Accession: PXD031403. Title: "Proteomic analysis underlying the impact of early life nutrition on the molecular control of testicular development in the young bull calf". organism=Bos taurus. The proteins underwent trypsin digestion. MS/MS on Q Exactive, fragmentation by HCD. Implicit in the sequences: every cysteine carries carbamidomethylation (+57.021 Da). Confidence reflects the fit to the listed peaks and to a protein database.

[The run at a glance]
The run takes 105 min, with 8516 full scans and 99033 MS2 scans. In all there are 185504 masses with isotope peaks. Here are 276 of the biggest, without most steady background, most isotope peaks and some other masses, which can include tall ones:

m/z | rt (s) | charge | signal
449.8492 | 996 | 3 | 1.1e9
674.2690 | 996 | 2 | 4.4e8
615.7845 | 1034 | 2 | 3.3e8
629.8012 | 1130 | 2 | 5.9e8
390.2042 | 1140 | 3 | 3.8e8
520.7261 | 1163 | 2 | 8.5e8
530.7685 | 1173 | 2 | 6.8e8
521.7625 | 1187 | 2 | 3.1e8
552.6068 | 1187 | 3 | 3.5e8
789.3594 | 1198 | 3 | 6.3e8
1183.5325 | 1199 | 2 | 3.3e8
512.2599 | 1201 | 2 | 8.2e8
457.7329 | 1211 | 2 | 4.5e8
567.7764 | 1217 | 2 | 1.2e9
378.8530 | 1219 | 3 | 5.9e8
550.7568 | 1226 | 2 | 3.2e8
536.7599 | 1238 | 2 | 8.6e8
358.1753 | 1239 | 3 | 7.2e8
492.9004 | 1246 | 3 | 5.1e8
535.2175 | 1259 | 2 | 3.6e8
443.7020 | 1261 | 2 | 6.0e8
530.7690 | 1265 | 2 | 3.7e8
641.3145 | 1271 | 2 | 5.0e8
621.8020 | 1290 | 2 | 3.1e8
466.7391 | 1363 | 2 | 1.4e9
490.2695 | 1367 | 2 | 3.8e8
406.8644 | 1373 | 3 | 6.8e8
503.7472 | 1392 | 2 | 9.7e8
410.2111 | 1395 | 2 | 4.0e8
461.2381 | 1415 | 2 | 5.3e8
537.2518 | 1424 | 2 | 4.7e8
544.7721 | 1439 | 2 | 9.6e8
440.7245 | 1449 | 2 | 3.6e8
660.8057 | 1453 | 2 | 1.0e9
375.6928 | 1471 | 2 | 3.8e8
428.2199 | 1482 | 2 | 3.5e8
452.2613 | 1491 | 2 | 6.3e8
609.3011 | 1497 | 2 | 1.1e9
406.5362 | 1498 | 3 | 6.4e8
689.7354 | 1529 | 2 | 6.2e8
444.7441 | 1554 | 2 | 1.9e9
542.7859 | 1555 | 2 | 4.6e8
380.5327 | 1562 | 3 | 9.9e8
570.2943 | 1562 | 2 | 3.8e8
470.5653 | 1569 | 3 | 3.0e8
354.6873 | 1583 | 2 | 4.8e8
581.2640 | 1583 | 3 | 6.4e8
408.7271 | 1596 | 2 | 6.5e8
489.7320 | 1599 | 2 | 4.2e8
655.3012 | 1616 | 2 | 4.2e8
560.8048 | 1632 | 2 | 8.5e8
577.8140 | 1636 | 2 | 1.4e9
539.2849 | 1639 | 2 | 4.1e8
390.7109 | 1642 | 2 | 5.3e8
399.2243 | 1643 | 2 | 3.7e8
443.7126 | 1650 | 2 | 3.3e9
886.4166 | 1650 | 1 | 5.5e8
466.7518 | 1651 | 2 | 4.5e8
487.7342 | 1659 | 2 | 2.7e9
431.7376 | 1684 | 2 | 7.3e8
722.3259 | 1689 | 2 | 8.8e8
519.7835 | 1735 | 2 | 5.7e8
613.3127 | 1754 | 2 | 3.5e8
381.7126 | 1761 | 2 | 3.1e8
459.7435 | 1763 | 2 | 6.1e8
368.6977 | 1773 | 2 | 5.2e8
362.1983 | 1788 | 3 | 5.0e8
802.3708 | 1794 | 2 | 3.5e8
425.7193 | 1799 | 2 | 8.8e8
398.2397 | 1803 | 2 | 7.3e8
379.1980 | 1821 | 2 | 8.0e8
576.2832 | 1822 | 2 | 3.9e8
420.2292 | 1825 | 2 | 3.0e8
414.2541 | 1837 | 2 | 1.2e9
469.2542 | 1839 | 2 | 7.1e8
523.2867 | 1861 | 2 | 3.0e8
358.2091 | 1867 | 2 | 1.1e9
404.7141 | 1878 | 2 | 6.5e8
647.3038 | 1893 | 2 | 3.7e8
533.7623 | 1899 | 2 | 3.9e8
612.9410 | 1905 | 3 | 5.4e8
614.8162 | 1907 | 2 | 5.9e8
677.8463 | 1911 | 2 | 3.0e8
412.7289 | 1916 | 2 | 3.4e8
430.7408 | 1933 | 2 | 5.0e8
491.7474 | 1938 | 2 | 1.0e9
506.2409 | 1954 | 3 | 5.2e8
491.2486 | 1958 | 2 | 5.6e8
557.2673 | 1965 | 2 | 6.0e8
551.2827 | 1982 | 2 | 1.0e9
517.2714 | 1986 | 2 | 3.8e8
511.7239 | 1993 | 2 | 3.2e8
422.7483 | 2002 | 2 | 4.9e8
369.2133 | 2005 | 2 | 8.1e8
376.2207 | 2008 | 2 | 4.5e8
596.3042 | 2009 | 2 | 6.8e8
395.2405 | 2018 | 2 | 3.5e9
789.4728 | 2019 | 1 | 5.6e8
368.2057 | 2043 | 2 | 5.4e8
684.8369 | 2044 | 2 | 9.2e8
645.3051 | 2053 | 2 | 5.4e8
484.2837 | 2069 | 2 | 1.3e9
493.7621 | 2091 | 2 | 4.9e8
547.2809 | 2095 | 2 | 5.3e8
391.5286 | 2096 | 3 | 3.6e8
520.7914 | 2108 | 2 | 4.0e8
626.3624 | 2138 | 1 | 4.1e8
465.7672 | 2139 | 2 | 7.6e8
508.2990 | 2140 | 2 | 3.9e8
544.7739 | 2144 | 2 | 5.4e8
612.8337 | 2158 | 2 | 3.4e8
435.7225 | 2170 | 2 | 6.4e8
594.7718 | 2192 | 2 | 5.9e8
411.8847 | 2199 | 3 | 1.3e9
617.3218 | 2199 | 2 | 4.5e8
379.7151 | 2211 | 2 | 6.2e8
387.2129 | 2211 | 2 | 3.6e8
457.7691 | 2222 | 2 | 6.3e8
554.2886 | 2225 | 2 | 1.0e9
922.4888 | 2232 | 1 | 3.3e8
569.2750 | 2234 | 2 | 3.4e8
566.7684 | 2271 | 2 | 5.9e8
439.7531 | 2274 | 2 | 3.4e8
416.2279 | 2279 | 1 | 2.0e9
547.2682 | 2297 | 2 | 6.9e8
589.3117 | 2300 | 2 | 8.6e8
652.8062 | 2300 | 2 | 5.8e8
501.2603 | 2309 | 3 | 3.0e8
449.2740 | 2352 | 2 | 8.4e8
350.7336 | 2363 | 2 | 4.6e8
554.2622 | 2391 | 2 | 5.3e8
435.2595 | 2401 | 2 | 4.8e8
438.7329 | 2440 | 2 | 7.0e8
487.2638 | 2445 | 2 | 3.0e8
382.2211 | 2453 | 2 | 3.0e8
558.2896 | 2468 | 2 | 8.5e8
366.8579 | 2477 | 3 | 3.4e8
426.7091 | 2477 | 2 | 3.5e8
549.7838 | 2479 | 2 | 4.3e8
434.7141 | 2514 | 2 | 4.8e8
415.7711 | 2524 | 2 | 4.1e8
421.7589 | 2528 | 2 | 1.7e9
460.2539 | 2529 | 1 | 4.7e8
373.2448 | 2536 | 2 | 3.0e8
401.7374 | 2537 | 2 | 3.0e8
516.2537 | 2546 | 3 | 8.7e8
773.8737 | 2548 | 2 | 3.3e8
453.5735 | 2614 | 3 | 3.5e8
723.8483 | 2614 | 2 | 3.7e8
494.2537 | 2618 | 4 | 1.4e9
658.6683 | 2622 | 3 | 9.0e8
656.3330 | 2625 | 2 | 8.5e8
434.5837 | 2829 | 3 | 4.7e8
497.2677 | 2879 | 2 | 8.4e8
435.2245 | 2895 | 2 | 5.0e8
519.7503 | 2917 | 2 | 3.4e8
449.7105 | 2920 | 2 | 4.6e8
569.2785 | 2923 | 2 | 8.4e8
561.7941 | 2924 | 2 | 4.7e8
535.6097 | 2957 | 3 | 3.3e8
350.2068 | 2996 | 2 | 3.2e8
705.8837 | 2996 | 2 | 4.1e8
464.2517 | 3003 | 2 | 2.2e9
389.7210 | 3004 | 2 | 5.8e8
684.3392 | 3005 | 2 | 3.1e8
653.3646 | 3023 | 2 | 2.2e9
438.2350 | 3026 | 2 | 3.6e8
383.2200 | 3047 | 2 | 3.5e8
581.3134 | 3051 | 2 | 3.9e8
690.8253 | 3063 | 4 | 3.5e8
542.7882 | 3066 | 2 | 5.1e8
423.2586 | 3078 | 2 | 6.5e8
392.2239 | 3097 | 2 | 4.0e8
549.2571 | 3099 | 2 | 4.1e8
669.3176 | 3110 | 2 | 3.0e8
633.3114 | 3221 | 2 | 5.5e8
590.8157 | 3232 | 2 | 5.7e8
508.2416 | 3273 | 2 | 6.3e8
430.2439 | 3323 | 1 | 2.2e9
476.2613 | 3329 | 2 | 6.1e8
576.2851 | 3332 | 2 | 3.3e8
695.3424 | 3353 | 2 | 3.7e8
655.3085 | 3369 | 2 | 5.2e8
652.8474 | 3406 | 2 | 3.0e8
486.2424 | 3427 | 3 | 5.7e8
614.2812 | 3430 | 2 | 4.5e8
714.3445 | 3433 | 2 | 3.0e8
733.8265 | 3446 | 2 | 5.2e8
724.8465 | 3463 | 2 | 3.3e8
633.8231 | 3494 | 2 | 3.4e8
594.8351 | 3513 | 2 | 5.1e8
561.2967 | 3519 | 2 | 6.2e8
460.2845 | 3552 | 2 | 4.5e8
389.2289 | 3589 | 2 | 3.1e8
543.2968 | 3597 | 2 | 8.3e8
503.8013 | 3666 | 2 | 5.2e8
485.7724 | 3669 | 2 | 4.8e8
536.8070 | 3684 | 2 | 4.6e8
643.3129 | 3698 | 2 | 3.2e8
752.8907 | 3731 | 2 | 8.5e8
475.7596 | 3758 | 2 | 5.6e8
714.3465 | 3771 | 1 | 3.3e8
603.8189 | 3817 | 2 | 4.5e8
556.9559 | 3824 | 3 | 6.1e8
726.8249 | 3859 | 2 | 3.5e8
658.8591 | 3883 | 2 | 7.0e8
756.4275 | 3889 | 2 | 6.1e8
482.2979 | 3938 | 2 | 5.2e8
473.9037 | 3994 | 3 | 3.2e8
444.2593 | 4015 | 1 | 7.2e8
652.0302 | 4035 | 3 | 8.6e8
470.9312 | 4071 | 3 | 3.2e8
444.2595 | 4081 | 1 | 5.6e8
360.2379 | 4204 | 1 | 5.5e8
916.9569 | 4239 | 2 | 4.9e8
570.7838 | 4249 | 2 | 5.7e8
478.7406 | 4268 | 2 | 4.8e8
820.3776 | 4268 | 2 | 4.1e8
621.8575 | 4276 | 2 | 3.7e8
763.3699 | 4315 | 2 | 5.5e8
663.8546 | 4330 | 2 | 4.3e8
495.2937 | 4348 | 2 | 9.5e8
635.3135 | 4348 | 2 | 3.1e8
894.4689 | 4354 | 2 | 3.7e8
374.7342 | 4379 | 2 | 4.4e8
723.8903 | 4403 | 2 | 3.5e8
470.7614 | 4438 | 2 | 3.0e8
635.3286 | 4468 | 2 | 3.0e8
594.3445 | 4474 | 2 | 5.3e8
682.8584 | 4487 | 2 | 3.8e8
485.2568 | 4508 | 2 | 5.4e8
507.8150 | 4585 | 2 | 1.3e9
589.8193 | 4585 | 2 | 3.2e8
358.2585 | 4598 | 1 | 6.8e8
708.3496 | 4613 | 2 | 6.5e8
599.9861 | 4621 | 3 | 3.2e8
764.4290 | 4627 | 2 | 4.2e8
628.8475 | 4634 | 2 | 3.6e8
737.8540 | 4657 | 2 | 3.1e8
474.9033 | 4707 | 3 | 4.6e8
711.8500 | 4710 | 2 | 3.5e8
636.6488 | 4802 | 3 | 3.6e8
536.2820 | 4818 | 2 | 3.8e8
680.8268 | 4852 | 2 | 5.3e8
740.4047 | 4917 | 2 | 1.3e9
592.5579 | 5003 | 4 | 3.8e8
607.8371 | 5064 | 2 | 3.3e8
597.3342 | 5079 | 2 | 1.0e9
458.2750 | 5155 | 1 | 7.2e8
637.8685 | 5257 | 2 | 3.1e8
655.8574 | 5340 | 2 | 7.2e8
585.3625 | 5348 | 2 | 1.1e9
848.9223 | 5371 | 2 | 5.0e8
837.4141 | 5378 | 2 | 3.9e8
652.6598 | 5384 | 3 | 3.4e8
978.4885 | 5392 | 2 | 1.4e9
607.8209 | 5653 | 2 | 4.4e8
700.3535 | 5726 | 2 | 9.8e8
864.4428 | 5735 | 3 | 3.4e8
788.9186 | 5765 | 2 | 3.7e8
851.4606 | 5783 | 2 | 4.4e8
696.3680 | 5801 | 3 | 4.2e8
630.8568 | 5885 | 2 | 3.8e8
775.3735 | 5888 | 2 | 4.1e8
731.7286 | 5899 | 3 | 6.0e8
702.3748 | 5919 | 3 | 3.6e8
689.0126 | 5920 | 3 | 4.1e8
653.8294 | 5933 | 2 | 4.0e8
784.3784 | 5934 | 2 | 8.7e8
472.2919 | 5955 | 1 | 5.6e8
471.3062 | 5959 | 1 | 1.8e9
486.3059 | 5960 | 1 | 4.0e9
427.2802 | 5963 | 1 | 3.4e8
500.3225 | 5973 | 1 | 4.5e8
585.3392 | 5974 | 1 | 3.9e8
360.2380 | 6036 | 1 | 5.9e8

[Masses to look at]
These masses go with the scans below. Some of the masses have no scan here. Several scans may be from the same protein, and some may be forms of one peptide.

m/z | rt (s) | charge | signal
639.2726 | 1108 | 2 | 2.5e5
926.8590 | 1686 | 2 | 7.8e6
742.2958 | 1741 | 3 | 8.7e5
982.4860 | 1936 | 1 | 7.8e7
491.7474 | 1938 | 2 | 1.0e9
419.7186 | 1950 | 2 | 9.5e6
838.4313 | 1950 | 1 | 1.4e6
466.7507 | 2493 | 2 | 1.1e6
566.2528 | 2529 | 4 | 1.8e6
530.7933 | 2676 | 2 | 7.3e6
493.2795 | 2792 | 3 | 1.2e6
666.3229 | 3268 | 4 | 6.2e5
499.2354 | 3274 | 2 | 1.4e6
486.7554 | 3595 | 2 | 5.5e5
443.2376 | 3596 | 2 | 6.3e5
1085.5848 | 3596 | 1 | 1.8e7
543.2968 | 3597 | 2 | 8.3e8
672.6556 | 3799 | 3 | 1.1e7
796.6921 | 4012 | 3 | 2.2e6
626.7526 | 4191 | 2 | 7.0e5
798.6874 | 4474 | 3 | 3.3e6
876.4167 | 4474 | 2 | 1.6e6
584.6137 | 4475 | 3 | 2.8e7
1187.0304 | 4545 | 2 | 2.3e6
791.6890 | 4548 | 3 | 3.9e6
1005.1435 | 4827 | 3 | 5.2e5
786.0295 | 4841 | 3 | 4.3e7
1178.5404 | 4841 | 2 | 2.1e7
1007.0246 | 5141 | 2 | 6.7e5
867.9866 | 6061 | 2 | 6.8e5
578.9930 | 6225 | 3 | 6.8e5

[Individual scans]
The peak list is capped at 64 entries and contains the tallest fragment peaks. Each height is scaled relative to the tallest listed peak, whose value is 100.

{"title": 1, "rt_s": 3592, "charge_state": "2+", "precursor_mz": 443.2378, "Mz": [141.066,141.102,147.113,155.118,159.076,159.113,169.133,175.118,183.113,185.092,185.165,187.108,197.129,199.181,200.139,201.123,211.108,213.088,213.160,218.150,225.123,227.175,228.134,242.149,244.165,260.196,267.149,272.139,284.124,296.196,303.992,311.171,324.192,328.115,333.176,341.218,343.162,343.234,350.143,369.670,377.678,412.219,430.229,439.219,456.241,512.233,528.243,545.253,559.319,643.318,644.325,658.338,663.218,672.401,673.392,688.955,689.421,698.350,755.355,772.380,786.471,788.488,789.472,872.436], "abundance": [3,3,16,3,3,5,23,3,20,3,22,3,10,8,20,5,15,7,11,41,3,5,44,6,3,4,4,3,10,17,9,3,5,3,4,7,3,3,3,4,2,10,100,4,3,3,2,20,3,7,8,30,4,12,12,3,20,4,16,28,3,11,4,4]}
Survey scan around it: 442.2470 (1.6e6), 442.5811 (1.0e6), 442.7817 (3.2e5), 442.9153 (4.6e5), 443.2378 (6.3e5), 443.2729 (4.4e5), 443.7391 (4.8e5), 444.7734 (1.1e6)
Possible peptides:
1. LNIDPDAK (prob. 99%)
Protein: Endoplasmin (HSP90B1, Q95M18)
Peak labels:
- 430.229: y4
- 228.134: b2
- 218.150: y2
- 658.338: y6
- 772.380: y7
- 200.139: a2
- 545.253: y5
- 147.113: y1
- 755.355: y7-NH3
- 211.108: b2-NH3
- 284.124: internal-PDA
- 412.219: y4-H2O
- 341.218: b3
- 213.088: internal-DP
- 324.192: b3-NH3
- 201.123: y2-NH3
- 333.176: y3
- 439.219: b4-NH3
- 328.115: internal-DPD
- 185.092: internal-DP-CO
- 343.162: internal-NID
- 456.241: b4

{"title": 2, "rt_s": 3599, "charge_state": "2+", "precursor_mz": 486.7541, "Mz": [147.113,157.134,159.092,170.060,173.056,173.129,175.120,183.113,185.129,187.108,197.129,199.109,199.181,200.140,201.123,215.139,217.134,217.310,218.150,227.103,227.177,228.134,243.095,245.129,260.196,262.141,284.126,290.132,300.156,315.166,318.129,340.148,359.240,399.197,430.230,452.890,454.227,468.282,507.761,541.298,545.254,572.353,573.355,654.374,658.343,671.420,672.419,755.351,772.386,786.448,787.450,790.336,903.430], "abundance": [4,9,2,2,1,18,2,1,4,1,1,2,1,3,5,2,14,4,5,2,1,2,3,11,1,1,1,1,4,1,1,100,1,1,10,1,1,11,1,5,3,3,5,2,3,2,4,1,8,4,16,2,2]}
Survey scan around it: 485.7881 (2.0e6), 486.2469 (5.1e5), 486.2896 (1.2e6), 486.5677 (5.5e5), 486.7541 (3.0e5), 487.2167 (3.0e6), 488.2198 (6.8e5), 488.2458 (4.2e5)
Compared with scan 1, the neutral mass is about 87.03 Da heavier. The two peak together, so the shorter may have broken off the longer in the ion source. The peaks in common include scan 1's y1, y2, y4, y5, y6 and y7. Moved by the same mass: scan 1's b2 to 315.166 (b3 here).
Possible peptides:
1. SLNIDPDAK (prob. 99%)
Protein: Endoplasmin (HSP90B1, Q95M18)
Peak labels:
- 173.129: a2
- 430.230: y4
- 772.386: y7
- 201.123: b2
- 218.150: y2
- 147.113: y1
- 545.254: y5
- 200.140: y2-H2O
- 658.343: y6
- 755.351: b7
- 315.166: b3
- 284.126: internal-PDA
- 183.113: b2-H2O

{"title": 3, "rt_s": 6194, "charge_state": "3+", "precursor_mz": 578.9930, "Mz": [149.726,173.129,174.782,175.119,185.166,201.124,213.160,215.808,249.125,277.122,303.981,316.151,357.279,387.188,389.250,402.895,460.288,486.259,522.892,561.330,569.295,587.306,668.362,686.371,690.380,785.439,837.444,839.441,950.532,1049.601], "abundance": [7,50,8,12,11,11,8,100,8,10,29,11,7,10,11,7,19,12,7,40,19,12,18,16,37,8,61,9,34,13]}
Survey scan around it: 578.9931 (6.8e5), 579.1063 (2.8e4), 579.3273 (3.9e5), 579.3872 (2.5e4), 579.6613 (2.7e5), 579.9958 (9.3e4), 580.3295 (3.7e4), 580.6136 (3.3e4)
Possible peptides:
1. TVSDLAVVLFETATLR (prob. 99%)
Protein: Endoplasmin (HSP90B1, Q95M18)
Peak labels:
- 837.444: y7
- 173.129: a2
- 561.330: y5
- 690.380: y6
- 950.532: y8
- 460.288: y4
- 569.295: b6-H2O
- 668.362: b7-H2O
- 686.371: b7
- 1049.601: y9
- 587.306: b6
- 175.119: y1
- 316.151: internal-SDL
- 201.124: b2
- 389.250: y3
- 185.166: internal-VL-CO
- 387.188: internal-SDLA
- 785.439: b8
- 213.160: internal-VL

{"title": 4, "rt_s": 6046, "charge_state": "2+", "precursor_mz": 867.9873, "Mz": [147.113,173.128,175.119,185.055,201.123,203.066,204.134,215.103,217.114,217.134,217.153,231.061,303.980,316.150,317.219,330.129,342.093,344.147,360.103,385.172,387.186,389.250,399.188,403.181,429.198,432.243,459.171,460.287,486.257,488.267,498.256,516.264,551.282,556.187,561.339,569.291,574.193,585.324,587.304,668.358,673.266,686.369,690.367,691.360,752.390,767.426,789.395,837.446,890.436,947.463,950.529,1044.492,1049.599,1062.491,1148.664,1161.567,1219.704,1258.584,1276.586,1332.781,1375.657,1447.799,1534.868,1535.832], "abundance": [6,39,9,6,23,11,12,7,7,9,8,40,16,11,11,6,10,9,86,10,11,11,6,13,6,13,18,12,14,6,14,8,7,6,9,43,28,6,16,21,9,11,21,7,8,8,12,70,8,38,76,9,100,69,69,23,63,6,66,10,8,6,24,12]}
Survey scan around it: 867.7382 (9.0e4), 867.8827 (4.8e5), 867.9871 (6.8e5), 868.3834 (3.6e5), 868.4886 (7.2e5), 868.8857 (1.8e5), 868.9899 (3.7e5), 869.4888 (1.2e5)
The same neutral mass as scan 3, in a different charge state, but 2 min earlier. Recurring here: that scan's b7, y1, y3, y4, y5, y7, y8 and y9.
Possible peptides:
1. TVSDLAVVLFETATLR (prob. 99%)
Protein: Endoplasmin (HSP90B1, Q95M18)
Peak labels:
- 1049.599: y9
- 950.529: y8
- 837.446: y7
- 1148.664: y10
- 1219.704: y11
- 569.291: b6-H2O
- 173.128: a2
- 201.123: b2
- 668.358: b7-H2O
- 587.304: b6
- 498.256: b5-H2O
- 403.181: b4
- 460.287: y4
- 203.066: internal-SD
- 389.250: y3
- 387.186: internal-SDLA
- 686.369: b7
- 316.150: internal-SDL
- 1332.781: y12
- 385.172: b4-H2O
- 561.339: y5
- 175.119: y1
- 767.426: b8-H2O
- 516.264: b5
- 185.055: internal-SD-H2O
- 488.267: a5
- 1447.799: y13

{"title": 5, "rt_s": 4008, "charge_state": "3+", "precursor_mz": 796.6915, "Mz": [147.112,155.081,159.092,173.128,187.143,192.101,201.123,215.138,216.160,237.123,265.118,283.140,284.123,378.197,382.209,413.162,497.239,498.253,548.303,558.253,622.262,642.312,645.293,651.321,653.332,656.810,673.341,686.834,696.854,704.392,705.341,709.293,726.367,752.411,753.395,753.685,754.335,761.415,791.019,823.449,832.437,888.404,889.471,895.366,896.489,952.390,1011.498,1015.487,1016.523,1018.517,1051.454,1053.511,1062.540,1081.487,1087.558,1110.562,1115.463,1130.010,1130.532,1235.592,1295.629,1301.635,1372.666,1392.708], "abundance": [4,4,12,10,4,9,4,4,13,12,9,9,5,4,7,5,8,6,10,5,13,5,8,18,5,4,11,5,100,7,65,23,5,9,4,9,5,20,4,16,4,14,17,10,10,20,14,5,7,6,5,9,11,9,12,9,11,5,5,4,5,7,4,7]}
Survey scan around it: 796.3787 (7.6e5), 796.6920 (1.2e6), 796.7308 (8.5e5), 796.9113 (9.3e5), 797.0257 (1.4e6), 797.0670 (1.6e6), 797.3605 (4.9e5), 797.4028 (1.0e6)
Possible peptides:
1. LTESP[Oxidation]CALVASQYGWSGNM[Oxidation]ER (prob. 35%)
Protein: Endoplasmin (HSP90B1, Q95M18), if the peptide is right
Peak labels:
- 709.293: y6
- 952.390: y8
- 888.404: b8
- 622.262: y5
- 159.092: imm(W)
- 1115.463: y9
- 895.366: y7
- 645.293: y6-CH4SO
- 1051.454: y9-CH4SO
- 187.143: a2
- 791.019: prec-NH3(3+)
- 215.138: b2

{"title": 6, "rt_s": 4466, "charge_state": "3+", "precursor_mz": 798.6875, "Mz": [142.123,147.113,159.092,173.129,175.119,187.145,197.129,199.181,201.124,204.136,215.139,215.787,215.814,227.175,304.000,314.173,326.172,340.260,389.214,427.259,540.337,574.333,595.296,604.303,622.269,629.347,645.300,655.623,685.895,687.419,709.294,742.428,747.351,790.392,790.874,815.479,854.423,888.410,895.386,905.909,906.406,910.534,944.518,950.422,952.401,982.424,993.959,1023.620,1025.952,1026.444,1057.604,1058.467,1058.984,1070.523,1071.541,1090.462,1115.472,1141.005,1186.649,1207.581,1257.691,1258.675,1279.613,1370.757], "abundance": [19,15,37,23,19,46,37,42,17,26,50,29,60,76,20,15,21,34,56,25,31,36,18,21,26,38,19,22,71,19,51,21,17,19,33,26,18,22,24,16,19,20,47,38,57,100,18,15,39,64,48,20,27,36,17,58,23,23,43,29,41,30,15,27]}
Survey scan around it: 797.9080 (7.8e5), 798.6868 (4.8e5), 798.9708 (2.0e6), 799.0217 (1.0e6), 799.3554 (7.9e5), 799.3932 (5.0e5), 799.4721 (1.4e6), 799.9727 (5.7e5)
Possible peptides: no peptide assigned

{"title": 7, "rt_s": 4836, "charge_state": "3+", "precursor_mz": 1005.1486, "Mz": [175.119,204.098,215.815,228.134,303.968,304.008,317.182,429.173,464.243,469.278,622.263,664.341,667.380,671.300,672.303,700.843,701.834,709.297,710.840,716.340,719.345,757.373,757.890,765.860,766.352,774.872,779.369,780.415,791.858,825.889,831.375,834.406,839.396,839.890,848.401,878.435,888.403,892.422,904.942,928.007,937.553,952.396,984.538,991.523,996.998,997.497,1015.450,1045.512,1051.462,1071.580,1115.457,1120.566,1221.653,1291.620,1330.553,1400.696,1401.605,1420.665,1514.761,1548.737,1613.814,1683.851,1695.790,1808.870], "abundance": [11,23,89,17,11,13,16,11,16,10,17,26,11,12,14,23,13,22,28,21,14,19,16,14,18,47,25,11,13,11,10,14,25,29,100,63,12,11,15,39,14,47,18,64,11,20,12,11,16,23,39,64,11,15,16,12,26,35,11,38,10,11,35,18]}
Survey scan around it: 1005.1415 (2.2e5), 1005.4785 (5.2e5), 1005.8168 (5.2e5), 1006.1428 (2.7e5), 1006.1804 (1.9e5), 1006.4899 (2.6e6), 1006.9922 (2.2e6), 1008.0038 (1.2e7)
Possible peptides:
1. AVVSQRLTESPCALVASQYGWSGNM[Oxidation]ER isolated at M+1 (prob. 75%)
Protein: Endoplasmin (HSP90B1, Q95M18), if the peptide is right
Peak labels:
- 952.396: y8
- 1115.457: y9
- 1071.580: b10
- 709.297: y6
- 622.263: y5
- 1330.553: y11
- 1051.462: y9-CH4SO
- 888.403: y8-CH4SO
- 175.119: y1
- 831.375: y7-CH4SO

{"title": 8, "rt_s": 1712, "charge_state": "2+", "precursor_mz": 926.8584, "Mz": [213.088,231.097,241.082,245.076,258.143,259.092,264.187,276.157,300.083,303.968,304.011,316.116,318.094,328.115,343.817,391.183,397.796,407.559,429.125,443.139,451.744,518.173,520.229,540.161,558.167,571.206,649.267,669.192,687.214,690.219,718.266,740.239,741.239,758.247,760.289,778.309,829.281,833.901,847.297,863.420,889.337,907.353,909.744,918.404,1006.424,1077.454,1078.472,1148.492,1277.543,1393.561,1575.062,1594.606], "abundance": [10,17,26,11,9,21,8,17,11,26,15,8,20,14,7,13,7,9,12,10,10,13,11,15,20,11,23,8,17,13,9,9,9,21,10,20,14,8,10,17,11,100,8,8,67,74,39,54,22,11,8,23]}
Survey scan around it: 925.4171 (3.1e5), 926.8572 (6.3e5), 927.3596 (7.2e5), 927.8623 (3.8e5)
Possible peptides:
1. EESDDEAAVEEEEDEK (prob. 99%)
Protein: Endoplasmin (HSP90B1, Q95M18)
Peak labels:
- 907.353: y7
- 1077.454: y9
- 1006.424: y8
- 1148.492: y10
- 241.082: b2-H2O
- 649.267: y5
- 1594.606: y14
- 1277.543: y11
- 758.247: b7-H2O
- 259.092: b2
- 558.167: b5-H2O
- 318.094: internal-SDD
- 778.309: y6
- 231.097: a2
- 687.214: b6-H2O
- 276.157: y2
- 829.281: b8-H2O
- 328.115: b3-H2O
- 391.183: y3
- 889.337: y7-H2O
- 300.083: internal-SDD-H2O
- 245.076: internal-DE
- 520.229: y4
- 760.289: y6-H2O
- 847.297: b8
- 443.139: b4-H2O
- 258.143: y2-H2O
- 316.116: internal-DEA

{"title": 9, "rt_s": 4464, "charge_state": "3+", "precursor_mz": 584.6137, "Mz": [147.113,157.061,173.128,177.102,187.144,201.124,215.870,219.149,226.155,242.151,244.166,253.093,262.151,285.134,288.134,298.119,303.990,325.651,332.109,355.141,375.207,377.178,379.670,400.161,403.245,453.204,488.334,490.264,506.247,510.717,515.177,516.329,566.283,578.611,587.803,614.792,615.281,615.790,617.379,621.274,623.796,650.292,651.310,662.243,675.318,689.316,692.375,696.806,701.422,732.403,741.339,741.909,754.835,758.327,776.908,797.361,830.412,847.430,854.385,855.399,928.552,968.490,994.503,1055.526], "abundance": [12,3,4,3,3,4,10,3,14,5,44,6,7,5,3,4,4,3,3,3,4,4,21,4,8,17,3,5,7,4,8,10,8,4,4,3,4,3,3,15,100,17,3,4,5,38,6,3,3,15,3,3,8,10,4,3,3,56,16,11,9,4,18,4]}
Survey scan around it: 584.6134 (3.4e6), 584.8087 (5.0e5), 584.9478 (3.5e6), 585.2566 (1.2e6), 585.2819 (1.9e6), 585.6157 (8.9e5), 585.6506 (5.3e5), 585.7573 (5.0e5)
Possible peptides:
1. RVFITDDFHDMMPK (prob. 99%)
Protein: Endoplasmin (HSP90B1, Q95M18)
Peak labels:
- 623.796: b10(2+)
- 847.430: b7
- 244.166: y2
- 689.316: b11(2+)
- 379.670: y6(2+)
- 994.503: b8
- 453.204: y7(2+)
- 732.403: b6
- 621.274: y5
- 226.155: y2-H2O
- 147.113: y1
- 758.327: y6
- 516.329: b4
- 754.835: b12(2+)
- 403.245: b3
- 566.283: b9(2+)
- 515.177: internal-HDMM
- 506.247: y4
- 253.093: internal-HD
- 285.134: internal-FH
- 578.611: prec-H2O(3+)
- 400.161: internal-DFH
- 615.281: b10-NH3(2+)
- 510.717: y8(2+)
- 375.207: y3
- 614.792: b10-H2O(2+)
- 617.379: b5
- 830.412: b7-NH3
- 332.109: internal-TDD
- 488.334: a4
Another precursor seems to contribute: EWGFCLDSR [z=2] - y2 262.151, y3 377.178, y4 490.264, y5 650.292, y6 797.361, y7 854.385

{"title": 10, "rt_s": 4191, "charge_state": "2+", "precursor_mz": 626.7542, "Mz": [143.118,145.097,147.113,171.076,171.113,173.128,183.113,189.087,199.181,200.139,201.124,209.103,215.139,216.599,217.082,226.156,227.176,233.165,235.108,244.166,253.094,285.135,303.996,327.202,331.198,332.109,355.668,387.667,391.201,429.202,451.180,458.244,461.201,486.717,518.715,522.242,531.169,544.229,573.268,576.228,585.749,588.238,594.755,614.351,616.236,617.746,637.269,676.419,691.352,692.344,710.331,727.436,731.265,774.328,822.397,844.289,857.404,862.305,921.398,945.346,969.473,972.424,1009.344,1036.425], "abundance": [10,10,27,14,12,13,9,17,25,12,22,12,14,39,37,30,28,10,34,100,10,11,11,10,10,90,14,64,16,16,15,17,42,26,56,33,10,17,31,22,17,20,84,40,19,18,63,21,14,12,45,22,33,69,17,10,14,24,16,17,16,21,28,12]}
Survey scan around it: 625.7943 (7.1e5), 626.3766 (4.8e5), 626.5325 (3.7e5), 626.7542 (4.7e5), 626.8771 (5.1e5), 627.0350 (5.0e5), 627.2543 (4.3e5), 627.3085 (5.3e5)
Possible peptides:
1. TDDFHDMM[Oxidation]PK (prob. 99%)
Protein: Endoplasmin (HSP90B1, Q95M18)
Peak labels:
- 244.166: y2
- 332.109: b3
- 594.755: prec-CH4SO(2+)
- 774.328: y6
- 387.667: y6(2+)
- 637.269: y5
- 518.715: y8(2+)
- 710.331: y6-CH4SO
- 461.201: y7(2+)
- 217.082: b2
- 522.242: y4
- 731.265: b6
- 573.268: y5-CH4SO
- 226.156: y2-H2O
- 1009.344: b8
- 147.113: y1
- 486.717: y8-CH4SO(2+)
- 862.305: b7
- 576.228: y9(2+)
- 972.424: y8-CH4SO
- 588.238: a5
- 616.236: b5
- 617.746: prec-H2O(2+)
- 458.244: y4-CH4SO
- 945.346: b8-CH4SO
- 544.229: y9-CH4SO(2+)
- 189.087: a2
- 429.202: y7-CH4SO(2+)
- 391.201: y3
- 921.398: y7
- 857.404: y7-CH4SO
- 355.668: y6-CH4SO(2+)
- 1036.425: y8
- 285.135: internal-FH
- 844.289: b7-H2O
- 253.094: internal-HD
- 531.169: internal-HDMM[Oxidation]
- 327.202: y3-CH4SO

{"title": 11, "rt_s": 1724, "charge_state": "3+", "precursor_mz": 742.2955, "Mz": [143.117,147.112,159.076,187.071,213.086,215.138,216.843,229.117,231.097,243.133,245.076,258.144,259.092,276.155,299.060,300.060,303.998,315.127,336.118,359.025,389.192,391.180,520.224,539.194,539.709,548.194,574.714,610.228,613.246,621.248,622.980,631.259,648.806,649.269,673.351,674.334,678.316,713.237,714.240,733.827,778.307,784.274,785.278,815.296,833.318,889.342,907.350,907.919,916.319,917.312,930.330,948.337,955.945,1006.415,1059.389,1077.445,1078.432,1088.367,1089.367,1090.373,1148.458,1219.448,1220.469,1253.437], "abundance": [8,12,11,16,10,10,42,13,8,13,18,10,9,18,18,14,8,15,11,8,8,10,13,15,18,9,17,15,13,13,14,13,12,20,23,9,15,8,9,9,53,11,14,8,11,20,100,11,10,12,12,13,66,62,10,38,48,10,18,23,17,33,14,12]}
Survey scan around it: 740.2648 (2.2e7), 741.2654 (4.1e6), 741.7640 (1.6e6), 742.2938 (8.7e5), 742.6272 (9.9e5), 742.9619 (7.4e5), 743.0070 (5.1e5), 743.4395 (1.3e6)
Against scan 8, this peptide measures about 372.16 Da heavier. Recurring here: that scan's y2, y3, y4, y5, y6, y7, y8 and y9. Moved by the same mass: scan 8's b2 to 631.259 (b5 here), b8 to 1219.448 (b11 here).
Possible peptides:
1. EDKEESDDEAAVEEEEDEK (prob. 99%)
Protein: Endoplasmin (HSP90B1, Q95M18)
Peak labels:
- 907.350: y7
- 1006.415: y8
- 778.307: y6
- 1077.445: y9
- 1219.448: b11
- 889.342: y7-H2O
- 649.269: y5
- 245.076: b2
- 276.155: y2
- 574.714: b10(2+)
- 539.194: b9(2+)
- 610.228: b11(2+)
- 631.259: b5
- 229.117: internal-VE
- 520.224: y4
- 948.337: b8
- 613.246: b5-H2O
- 930.330: b8-H2O
- 147.112: y1
- 833.318: b7
- 391.180: y3
- 258.144: y2-H2O
- 259.092: internal-EE
- 815.296: b7-H2O
- 231.097: internal-EE-CO

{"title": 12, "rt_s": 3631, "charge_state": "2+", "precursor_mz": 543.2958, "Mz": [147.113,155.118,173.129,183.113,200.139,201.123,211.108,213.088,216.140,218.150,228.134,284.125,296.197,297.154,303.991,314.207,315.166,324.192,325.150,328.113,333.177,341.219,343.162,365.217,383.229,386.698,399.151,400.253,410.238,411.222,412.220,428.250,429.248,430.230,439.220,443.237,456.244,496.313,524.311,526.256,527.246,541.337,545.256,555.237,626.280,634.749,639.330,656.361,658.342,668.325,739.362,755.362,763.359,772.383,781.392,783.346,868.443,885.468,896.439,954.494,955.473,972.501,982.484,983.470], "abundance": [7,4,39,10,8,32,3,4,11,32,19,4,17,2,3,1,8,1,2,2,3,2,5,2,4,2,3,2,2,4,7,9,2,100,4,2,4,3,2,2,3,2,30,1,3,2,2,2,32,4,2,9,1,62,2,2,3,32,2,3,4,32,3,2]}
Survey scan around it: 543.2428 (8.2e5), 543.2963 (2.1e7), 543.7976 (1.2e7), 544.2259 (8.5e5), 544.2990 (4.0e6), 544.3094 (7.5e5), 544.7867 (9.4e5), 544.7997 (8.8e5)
Relative to scan 2, the neutral mass is about 113.08 Da heavier. Recurring here: scan 2's y1, y2, y4, y5, y6 and y7. Moved by the same mass: scan 2's b2 to 314.207 (b3 here), b3 to 428.250 (b4 here), b7 to 868.443 (b8 here).
Possible peptides:
1. LSLNIDPDAK (prob. 99%)
Protein: Endoplasmin (HSP90B1, Q95M18)
Peak labels:
- 430.230: y4
- 772.383: y7
- 173.129: a2
- 201.123: b2
- 885.468: y8
- 218.150: y2
- 972.501: y9
- 658.342: y6
- 545.256: y5
- 228.134: internal-LN
- 296.197: b3-H2O
- 183.113: b2-H2O
- 755.362: y7-NH3
- 428.250: b4
- 200.139: y2-H2O
- 315.166: y3-H2O
- 147.113: y1
- 412.220: y4-H2O
- 343.162: internal-NID
- 284.125: internal-PDA
- 411.222: b4-NH3
- 456.244: internal-LNID
- 213.088: internal-DP
- 955.473: y9-NH3
- 333.177: y3
- 868.443: b8
- 399.151: internal-DPDA
- 527.246: y5-H2O
- 954.494: y9-H2O
- 410.238: b4-H2O
- 524.311: b5-NH3
- 656.361: b6
- 328.113: internal-DPD
- 443.237: y8(2+)
- 341.219: internal-LNI
- 541.337: b5
- 400.253: a4
- 386.698: y7(2+)
- 639.330: b6-NH3
- 314.207: b3

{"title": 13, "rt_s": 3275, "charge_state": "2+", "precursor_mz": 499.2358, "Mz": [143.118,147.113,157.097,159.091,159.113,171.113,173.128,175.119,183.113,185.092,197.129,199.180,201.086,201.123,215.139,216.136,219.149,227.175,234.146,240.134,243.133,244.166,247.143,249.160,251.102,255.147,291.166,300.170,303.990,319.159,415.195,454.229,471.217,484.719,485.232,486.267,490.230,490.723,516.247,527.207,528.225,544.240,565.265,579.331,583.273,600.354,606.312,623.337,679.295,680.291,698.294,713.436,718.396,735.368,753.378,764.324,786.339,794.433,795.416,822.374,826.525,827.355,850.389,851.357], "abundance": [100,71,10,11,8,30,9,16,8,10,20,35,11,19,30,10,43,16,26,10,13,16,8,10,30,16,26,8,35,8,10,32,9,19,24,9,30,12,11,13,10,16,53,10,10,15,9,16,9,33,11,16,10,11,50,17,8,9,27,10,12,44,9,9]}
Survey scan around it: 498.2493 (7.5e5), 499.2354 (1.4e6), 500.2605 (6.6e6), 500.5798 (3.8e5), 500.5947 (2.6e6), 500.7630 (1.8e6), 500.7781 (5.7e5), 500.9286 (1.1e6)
Possible peptides:
1. GLFD[Dehydrated]EYGSK (prob. 70%)
2. GLFDE[Dehydrated]YGSK (prob. 20%)
The peaks do not settle the modification site.
Protein: Endoplasmin (HSP90B1, Q95M18)
Peak labels (top candidate):
- 143.118: a2
- 147.113: y1
- 565.265: y5-H2O
- 827.355: y7
- 680.291: y6
- 454.229: y4
- 171.113: b2
- 490.230: prec-H2O(2+)
- 234.146: y2
- 291.166: y3
- 764.324: b7
- 544.240: b5
- 490.723: prec-NH3(2+)
- 516.247: a5
- 583.273: y5
- 415.195: b4
- 216.136: y2-H2O
- 851.357: b8
- 300.170: b3-H2O

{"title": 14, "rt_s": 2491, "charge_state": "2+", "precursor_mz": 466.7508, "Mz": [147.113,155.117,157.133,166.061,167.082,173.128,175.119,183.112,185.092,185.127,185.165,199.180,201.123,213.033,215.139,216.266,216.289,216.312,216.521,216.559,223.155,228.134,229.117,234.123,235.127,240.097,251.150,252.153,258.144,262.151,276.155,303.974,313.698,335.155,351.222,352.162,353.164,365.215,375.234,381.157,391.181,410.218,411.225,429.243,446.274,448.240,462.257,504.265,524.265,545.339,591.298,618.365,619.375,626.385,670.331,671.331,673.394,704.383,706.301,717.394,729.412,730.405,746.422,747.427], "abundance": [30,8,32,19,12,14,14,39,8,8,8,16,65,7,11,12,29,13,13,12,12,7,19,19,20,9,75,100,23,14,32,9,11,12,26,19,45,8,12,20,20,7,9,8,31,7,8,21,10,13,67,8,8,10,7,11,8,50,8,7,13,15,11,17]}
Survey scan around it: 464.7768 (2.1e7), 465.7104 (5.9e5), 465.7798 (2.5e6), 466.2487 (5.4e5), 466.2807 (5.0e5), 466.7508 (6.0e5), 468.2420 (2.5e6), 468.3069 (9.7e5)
Possible peptides:
1. EVLSLDEK (prob. 99%)
Protein: Glutamine--fructose-6-phosphate aminotransferase [isomerizing] 2 (GFPT2, Q08DQ2)
Peak labels:
- 591.298: y5
- 201.123: a2
- 704.383: y6
- 276.155: y2
- 147.113: y1
- 258.144: y2-H2O
- 504.265: y4
- 391.181: y3
- 229.117: b2
- 411.225: b4-H2O

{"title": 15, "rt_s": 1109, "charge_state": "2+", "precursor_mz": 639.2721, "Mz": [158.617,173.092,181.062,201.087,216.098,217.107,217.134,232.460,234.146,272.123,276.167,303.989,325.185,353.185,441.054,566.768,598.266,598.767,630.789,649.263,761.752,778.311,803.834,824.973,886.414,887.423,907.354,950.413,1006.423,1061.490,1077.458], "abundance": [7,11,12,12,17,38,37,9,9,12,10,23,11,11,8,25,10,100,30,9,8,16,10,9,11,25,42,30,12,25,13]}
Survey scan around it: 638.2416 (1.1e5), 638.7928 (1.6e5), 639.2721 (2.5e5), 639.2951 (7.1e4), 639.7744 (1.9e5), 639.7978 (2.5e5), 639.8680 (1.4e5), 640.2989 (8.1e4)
Against scan 8, the neutral mass is about 575.17 Da lighter. Shared peaks include that scan's y5, y6, y7, y8 and y9. Moved by the same mass: that scan's b8 to 272.123 (b3 here).
Possible peptides:
1. EAAVEEEEDEK (prob. 99%)
Protein: Endoplasmin (HSP90B1, Q95M18)
Peak labels:
- 907.354: y7
- 778.311: y6
- 1077.458: y9
- 1006.423: y8
- 272.123: b3
- 201.087: b2
- 353.185: b4-H2O
- 173.092: a2
- 649.263: y5

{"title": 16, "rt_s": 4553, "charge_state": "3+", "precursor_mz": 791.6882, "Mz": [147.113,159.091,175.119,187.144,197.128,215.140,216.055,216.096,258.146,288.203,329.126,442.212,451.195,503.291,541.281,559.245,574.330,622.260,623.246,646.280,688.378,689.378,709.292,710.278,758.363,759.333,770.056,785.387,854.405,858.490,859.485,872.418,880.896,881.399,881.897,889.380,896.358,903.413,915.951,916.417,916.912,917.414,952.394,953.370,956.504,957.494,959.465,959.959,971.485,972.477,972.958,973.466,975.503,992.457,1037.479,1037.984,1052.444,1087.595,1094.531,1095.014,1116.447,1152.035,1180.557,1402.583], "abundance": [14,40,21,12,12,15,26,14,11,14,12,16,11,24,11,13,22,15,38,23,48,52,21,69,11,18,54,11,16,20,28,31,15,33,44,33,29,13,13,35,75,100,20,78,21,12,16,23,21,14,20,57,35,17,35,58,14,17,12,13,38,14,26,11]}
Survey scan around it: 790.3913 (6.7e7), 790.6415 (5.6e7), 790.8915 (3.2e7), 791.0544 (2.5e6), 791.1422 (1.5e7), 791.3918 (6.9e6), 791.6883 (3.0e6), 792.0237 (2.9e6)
Possible peptides:
1. LTESPCALVASQYGWSGN[Deamidated]M[Oxidation]ER (prob. 95%)
Protein: Endoplasmin (HSP90B1, Q95M18)
Peak labels:
- 953.370: y8
- 710.278: y6
- 159.091: imm(W)
- 1116.447: y9
- 623.246: y5
- 889.380: y8-CH4SO
- 872.418: b8
- 896.358: y7
- 646.280: y6-CH4SO
- 175.119: y1
- 971.485: b9
- 759.333: b7
- 442.212: internal-PCAL
- 854.405: b8-H2O
- 215.140: b2
- 1052.444: y9-CH4SO
- 559.245: y5-CH4SO
- 197.128: b2-H2O
- 187.144: a2
- 329.126: internal-PCA
- 258.146: internal-VAS
- 451.195: y3
- 541.281: internal-PCALV
- 1402.583: y12

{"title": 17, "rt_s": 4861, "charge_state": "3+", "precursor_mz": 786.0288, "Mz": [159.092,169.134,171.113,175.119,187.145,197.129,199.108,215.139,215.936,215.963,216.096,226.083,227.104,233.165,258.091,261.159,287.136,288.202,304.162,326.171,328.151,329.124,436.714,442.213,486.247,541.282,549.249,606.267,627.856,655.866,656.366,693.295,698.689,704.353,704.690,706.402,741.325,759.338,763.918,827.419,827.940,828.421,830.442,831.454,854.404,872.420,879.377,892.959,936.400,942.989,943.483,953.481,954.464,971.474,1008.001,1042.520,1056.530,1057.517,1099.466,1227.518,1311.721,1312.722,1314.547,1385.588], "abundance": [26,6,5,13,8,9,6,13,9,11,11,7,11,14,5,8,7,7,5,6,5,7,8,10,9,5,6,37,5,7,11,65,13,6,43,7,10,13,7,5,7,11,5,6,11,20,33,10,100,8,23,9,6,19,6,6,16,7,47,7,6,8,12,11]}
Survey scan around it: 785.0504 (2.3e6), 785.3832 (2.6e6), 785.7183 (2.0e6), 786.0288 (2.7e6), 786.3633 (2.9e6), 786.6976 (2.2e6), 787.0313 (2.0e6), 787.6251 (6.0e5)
Relative to scan 16, this peptide measures about 16.98 Da lighter. The peaks in common include scan 16's b2, b7, b8, b9 and y1. Shifted by that mass: that scan's y5 to 606.267, y6 to 693.295, y7 to 879.377, y8 to 936.400, y9 to 1099.466.
Possible peptides:
1. LTESPCALVASQYGWSGNMER (prob. 99%)
Protein: Endoplasmin (HSP90B1, Q95M18)
Peak labels:
- 936.400: y8
- 693.295: y6
- 1099.466: y9
- 606.267: y5
- 879.377: y7
- 159.092: imm(W)
- 872.420: b8
- 971.474: b9
- 175.119: y1
- 215.139: b2
- 759.338: b7
- 1314.547: y11
- 216.096: internal-SQ
- 854.404: b8-H2O
- 1385.588: y12
- 741.325: b7-H2O
- 442.213: internal-PCAL
- 953.481: b9-H2O
- 197.129: b2-H2O
- 187.145: a2
- 1227.518: y10
- 287.136: y2-NH3
- 549.249: y4
- 1042.520: b10
- 326.171: b3-H2O
- 541.282: internal-PCALV
- 304.162: y2
- 258.091: internal-PC
- 171.113: internal-VA

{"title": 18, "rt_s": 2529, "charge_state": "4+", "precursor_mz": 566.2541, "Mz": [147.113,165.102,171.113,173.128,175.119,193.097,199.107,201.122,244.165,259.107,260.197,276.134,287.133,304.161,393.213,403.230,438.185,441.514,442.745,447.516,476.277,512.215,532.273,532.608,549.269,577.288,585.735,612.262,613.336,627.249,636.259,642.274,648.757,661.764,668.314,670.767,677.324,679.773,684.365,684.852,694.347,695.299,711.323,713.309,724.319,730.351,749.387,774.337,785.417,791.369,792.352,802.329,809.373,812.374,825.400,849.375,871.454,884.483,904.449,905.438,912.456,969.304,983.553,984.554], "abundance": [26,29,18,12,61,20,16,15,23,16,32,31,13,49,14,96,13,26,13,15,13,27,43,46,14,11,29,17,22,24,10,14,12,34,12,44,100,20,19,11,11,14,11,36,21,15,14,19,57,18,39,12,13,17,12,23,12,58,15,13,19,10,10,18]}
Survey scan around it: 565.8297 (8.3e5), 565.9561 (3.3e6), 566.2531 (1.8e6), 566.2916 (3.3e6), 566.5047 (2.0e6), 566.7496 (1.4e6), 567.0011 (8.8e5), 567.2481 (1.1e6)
Possible peptides:
1. FQSSHHPSDM[Oxidation]TSLD[Dehydrated]QYVER (prob. 70%)
2. FQSSHHPSDM[Oxidation]TS[Dehydrated]LDQYVER (prob. 10%)
The peaks do not settle the modification site.
Protein: Endoplasmin (HSP90B1, Q95M18), if the peptide is right
Peak labels (top candidate):
- 677.324: y5-NH3
- 403.230: y3
- 175.119: y1
- 304.161: y2
- 670.767: b12-H2O(2+)
- 276.134: b2
- 585.735: b10(2+)
- 512.215: b9(2+)
- 627.249: b11-H2O(2+)
- 724.319: b6
- 679.773: b12(2+)
- 774.337: y6-NH3
- 791.369: y6
- 259.107: b2-NH3
- 904.449: y7
- 549.269: y4-NH3
- 287.133: y2-NH3
- 694.347: y5
- 636.259: b11(2+)

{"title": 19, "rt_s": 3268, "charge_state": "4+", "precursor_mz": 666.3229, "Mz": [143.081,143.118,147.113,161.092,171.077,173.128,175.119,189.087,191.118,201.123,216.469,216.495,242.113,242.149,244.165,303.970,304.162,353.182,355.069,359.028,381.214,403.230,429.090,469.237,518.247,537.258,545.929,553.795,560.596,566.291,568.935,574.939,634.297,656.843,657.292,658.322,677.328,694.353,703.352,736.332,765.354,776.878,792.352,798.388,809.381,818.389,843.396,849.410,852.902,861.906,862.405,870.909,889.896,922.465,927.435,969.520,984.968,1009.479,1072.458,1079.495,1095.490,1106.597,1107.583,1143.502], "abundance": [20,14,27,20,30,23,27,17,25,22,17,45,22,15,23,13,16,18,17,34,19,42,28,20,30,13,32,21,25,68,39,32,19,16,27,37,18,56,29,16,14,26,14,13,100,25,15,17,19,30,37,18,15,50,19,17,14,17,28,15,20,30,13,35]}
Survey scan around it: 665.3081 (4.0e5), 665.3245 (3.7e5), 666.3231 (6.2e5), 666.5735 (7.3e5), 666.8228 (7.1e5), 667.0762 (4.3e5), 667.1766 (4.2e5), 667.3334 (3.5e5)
Possible peptides:
1. LLRFQSSHHPSDM[Oxidation]TSLDQYVER (prob. 99%)
Protein: Endoplasmin (HSP90B1, Q95M18)
Peak labels:
- 809.381: y6
- 566.291: y4
- 694.353: y5
- 922.465: y7
- 403.230: y3
- 862.405: b15-NH3(2+)
- 171.077: internal-TS-H2O
- 861.906: b15-H2O(2+)
- 518.247: b13(3+)
- 1106.597: b9
- 703.352: b12(2+)
- 175.119: y1
- 776.878: b13(2+)
- 818.389: b14-H2O(2+)
- 173.128: internal-SL-CO
- 201.123: internal-SL
- 553.795: b9(2+)
- 469.237: b12(3+)
- 161.092: internal-TS-CO
- 927.435: b16(2+)
- 677.328: y5-NH3
- 870.909: b15(2+)
- 969.520: b8
- 189.087: internal-TS
- 1009.479: y8
- 304.162: y2
- 984.968: b17(2+)
- 792.352: y6-NH3

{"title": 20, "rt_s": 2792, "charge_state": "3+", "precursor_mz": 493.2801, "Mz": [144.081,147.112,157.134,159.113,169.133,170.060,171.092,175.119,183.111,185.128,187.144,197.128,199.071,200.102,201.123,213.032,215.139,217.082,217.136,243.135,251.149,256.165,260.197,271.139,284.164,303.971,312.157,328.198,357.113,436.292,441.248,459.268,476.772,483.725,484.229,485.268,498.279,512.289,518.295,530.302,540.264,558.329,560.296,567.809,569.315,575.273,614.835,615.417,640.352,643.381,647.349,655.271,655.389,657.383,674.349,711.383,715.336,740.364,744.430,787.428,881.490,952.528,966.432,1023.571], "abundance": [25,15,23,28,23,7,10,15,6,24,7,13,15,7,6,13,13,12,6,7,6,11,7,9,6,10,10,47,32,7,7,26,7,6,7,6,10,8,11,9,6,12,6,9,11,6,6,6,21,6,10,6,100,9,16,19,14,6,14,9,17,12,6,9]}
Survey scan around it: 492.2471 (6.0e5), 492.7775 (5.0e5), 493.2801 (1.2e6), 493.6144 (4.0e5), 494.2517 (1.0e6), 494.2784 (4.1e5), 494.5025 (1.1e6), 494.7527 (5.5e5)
Possible peptides:
1. LAAAQAAGLAAAHSVR (prob. 99%)
Protein: Biogenesis of lysosome-related organelles complex 1 subunit 3 (BLOC1S3, A5PJP1)
Peak labels:
- 185.128: b2
- 157.134: a2
- 640.352: y6
- 711.383: y7
- 881.490: y9
- 674.349: y15-NH3(2+)
- 175.119: y1
- 952.528: y10
- 256.165: b3
- 569.315: y5
- 647.349: y14(2+)
- 498.279: y4
- 271.139: internal-AAQ
- 567.809: y12-NH3(2+)
- 1023.571: y11
- 512.289: y11(2+)
- 200.102: internal-AAG
- 476.772: y10(2+)
- 441.248: y9(2+)

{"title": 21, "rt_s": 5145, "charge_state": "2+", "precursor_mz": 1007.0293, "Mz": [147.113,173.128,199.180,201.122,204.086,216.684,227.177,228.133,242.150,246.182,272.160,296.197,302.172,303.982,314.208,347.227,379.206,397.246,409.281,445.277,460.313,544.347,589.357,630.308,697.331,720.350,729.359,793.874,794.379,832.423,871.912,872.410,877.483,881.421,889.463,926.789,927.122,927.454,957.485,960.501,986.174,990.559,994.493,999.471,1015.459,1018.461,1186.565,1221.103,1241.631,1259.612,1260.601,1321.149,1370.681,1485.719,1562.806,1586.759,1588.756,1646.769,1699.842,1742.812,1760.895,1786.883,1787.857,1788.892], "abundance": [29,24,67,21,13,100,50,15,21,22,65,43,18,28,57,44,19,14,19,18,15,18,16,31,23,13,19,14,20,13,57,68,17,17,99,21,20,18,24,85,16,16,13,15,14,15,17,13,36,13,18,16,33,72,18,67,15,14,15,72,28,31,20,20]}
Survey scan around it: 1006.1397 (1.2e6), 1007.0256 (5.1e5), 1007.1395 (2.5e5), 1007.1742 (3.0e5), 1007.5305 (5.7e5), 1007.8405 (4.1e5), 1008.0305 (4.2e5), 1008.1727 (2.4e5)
Possible peptides:
1. LISLTDEN[Ammonia-loss]ALAGNEELTVK (prob. 30%)
Protein: Endoplasmin (HSP90B1, Q95M18), if the peptide is right
Peak labels:
- 889.463: y8
- 960.501: y9
- 1485.719: y14
- 1586.759: y15
- 199.180: a2
- 314.208: b3
- 227.177: b2
- 347.227: y3
- 296.197: b3-H2O
- 1241.631: y12
- 1370.681: y13
- 1786.883: y17
- 147.113: y1
- 173.128: internal-IS-CO
- 246.182: y2
- 242.150: internal-LAG
- 201.122: internal-IS
- 794.379: y15(2+) isotope
- 409.281: b4-H2O
- 302.172: internal-SLT
- 589.357: y5
- 460.313: y4
- 1699.842: y16
- 793.874: y15(2+)

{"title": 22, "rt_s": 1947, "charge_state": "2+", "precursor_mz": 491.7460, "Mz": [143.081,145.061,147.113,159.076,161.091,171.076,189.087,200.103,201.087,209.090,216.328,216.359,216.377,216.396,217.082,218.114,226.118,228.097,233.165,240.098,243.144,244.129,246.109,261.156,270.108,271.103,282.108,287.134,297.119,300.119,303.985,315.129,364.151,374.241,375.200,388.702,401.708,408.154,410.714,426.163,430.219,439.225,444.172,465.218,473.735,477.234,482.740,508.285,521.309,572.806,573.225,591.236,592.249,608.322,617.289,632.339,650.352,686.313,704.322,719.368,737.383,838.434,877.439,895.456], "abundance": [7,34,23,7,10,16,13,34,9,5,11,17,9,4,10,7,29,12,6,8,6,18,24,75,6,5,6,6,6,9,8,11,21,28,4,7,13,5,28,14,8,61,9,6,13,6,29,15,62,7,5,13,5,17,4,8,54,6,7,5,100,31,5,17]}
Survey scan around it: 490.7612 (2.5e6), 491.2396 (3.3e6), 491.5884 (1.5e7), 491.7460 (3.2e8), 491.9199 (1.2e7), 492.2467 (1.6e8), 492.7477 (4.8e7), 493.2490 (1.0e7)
Possible peptides:
1. SGTSEFLNK (prob. 99%)
Protein: Endoplasmin (HSP90B1, Q95M18)
Peak labels:
- 737.383: y6
- 261.156: y2
- 521.309: y4
- 439.225: y8-H2O(2+)
- 650.352: y5
- 145.061: b2
- 838.434: y7
- 482.740: prec-H2O(2+)
- 374.241: y3
- 410.714: y7-H2O(2+)
- 246.109: b3
- 147.113: y1
- 364.151: internal-SEF
- 244.129: y2-NH3
- 895.456: y8
- 171.076: internal-TS-H2O
- 591.236: b6-H2O
- 189.087: internal-TS
- 228.097: b3-H2O
- 315.129: b4-H2O
- 217.082: internal-SE
- 161.091: internal-TS-CO
- 444.172: b5-H2O
- 632.339: y5-H2O
- 159.076: internal-GT
- 704.322: b7-H2O
- 218.114: a3
- 243.144: y2-H2O
- 477.234: internal-SEFL
- 719.368: y6-H2O
- 877.439: y8-H2O
- 375.200: internal-FLN

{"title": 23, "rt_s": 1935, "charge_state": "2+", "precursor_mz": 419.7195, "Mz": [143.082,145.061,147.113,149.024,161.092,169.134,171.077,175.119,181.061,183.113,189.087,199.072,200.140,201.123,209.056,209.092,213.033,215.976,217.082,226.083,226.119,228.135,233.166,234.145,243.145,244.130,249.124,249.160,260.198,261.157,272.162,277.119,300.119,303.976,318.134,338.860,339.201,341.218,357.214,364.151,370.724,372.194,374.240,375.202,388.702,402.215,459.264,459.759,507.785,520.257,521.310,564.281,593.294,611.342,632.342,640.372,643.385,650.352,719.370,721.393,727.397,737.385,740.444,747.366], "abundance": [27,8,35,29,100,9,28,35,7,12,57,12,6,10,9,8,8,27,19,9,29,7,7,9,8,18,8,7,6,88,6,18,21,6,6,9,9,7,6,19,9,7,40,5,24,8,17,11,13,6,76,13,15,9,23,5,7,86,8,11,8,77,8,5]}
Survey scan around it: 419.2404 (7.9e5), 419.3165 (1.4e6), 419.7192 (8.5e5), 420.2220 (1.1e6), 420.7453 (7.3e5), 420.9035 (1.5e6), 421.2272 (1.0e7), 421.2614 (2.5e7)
Compared with scan 22, this peptide measures about 144.05 Da lighter. The peaks in common include scan 22's y1, y2, y3, y4, y5 and y6.
Possible peptides:
1. TSEFLNK (prob. 99%)
Protein: Endoplasmin (HSP90B1, Q95M18)
Peak labels:
- 161.092: a2
- 261.157: y2
- 650.352: y5
- 737.385: y6
- 521.310: y4
- 189.087: b2
- 374.240: y3
- 147.113: y1
- 171.077: b2-H2O
- 632.342: y5-H2O
- 300.119: b3-H2O
- 364.151: internal-SEF
- 217.082: internal-SE
- 244.130: y2-NH3
- 277.119: internal-EF
- 199.072: internal-SE-H2O
- 719.370: y6-H2O
- 243.145: y2-H2O
- 249.124: internal-EF-CO
- 228.135: internal-LN
- 357.214: y3-NH3
- 318.134: b3
- 200.140: internal-LN-CO
- 375.202: internal-FLN

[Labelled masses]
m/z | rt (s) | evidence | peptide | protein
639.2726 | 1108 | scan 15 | EAAVEEEEDEK | HSP90B1
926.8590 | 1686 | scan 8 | EESDDEAAVEEEEDEK | HSP90B1
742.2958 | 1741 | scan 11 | EDKEESDDEAAVEEEEDEK | HSP90B1
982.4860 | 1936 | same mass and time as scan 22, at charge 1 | SGTSEFLNK | HSP90B1
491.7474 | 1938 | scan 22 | SGTSEFLNK | HSP90B1
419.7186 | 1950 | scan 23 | TSEFLNK | HSP90B1
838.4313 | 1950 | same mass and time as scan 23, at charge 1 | TSEFLNK | HSP90B1
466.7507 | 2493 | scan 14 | EVLSLDEK | GFPT2
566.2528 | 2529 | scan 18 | FQSSHHPSDM[Oxidation]TSLD[Dehydrated]QYVER (uncertain) | HSP90B1, if the peptide is right
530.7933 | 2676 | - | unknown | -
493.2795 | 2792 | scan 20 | LAAAQAAGLAAAHSVR | BLOC1S3
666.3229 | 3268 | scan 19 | LLRFQSSHHPSDM[Oxidation]TSLDQYVER | HSP90B1
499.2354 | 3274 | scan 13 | GLFD[Dehydrated]EYGSK (site uncertain) | HSP90B1
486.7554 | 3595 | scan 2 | SLNIDPDAK | HSP90B1
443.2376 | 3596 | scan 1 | LNIDPDAK | HSP90B1
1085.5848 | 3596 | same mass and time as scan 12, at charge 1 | LSLNIDPDAK | HSP90B1
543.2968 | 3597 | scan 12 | LSLNIDPDAK | HSP90B1
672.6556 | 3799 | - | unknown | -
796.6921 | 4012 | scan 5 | LTESP[Oxidation]CALVASQYGWSGNM[Oxidation]ER (only a guess) | HSP90B1, if the peptide is right
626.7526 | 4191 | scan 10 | TDDFHDMM[Oxidation]PK | HSP90B1
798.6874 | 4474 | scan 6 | unknown | -
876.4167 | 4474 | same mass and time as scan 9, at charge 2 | RVFITDDFHDMMPK | HSP90B1
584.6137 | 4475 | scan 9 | RVFITDDFHDMMPK | HSP90B1
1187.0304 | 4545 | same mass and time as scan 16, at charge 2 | LTESPCALVASQYGWSGN[Deamidated]M[Oxidation]ER | HSP90B1
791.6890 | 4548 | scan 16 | LTESPCALVASQYGWSGN[Deamidated]M[Oxidation]ER | HSP90B1
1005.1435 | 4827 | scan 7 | AVVSQRLTESPCALVASQYGWSGNM[Oxidation]ER isolated at M+1 (uncertain) | HSP90B1, if the peptide is right
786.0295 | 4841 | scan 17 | LTESPCALVASQYGWSGNMER | HSP90B1
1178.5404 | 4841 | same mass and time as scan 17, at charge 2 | LTESPCALVASQYGWSGNMER | HSP90B1
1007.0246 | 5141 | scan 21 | LISLTDEN[Ammonia-loss]ALAGNEELTVK (only a guess) | HSP90B1, if the peptide is right
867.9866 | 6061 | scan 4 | TVSDLAVVLFETATLR | HSP90B1
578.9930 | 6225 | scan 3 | TVSDLAVVLFETATLR | HSP90B1

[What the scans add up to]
- Scans 1, 2, 3, 4, 8, 9, 10, 11, 12, 13, 15, 16, 17, 19, 22 and 23: 14 peptides of Endoplasmin (HSP90B1, Q95M18). These scans cover residues 169-177, 301-319, 396-404, 415-428, 509-530, 640-660, 709-724 and 745-754 of its 804 residues. Scans 5, 7, 18 and 21 may belong here too.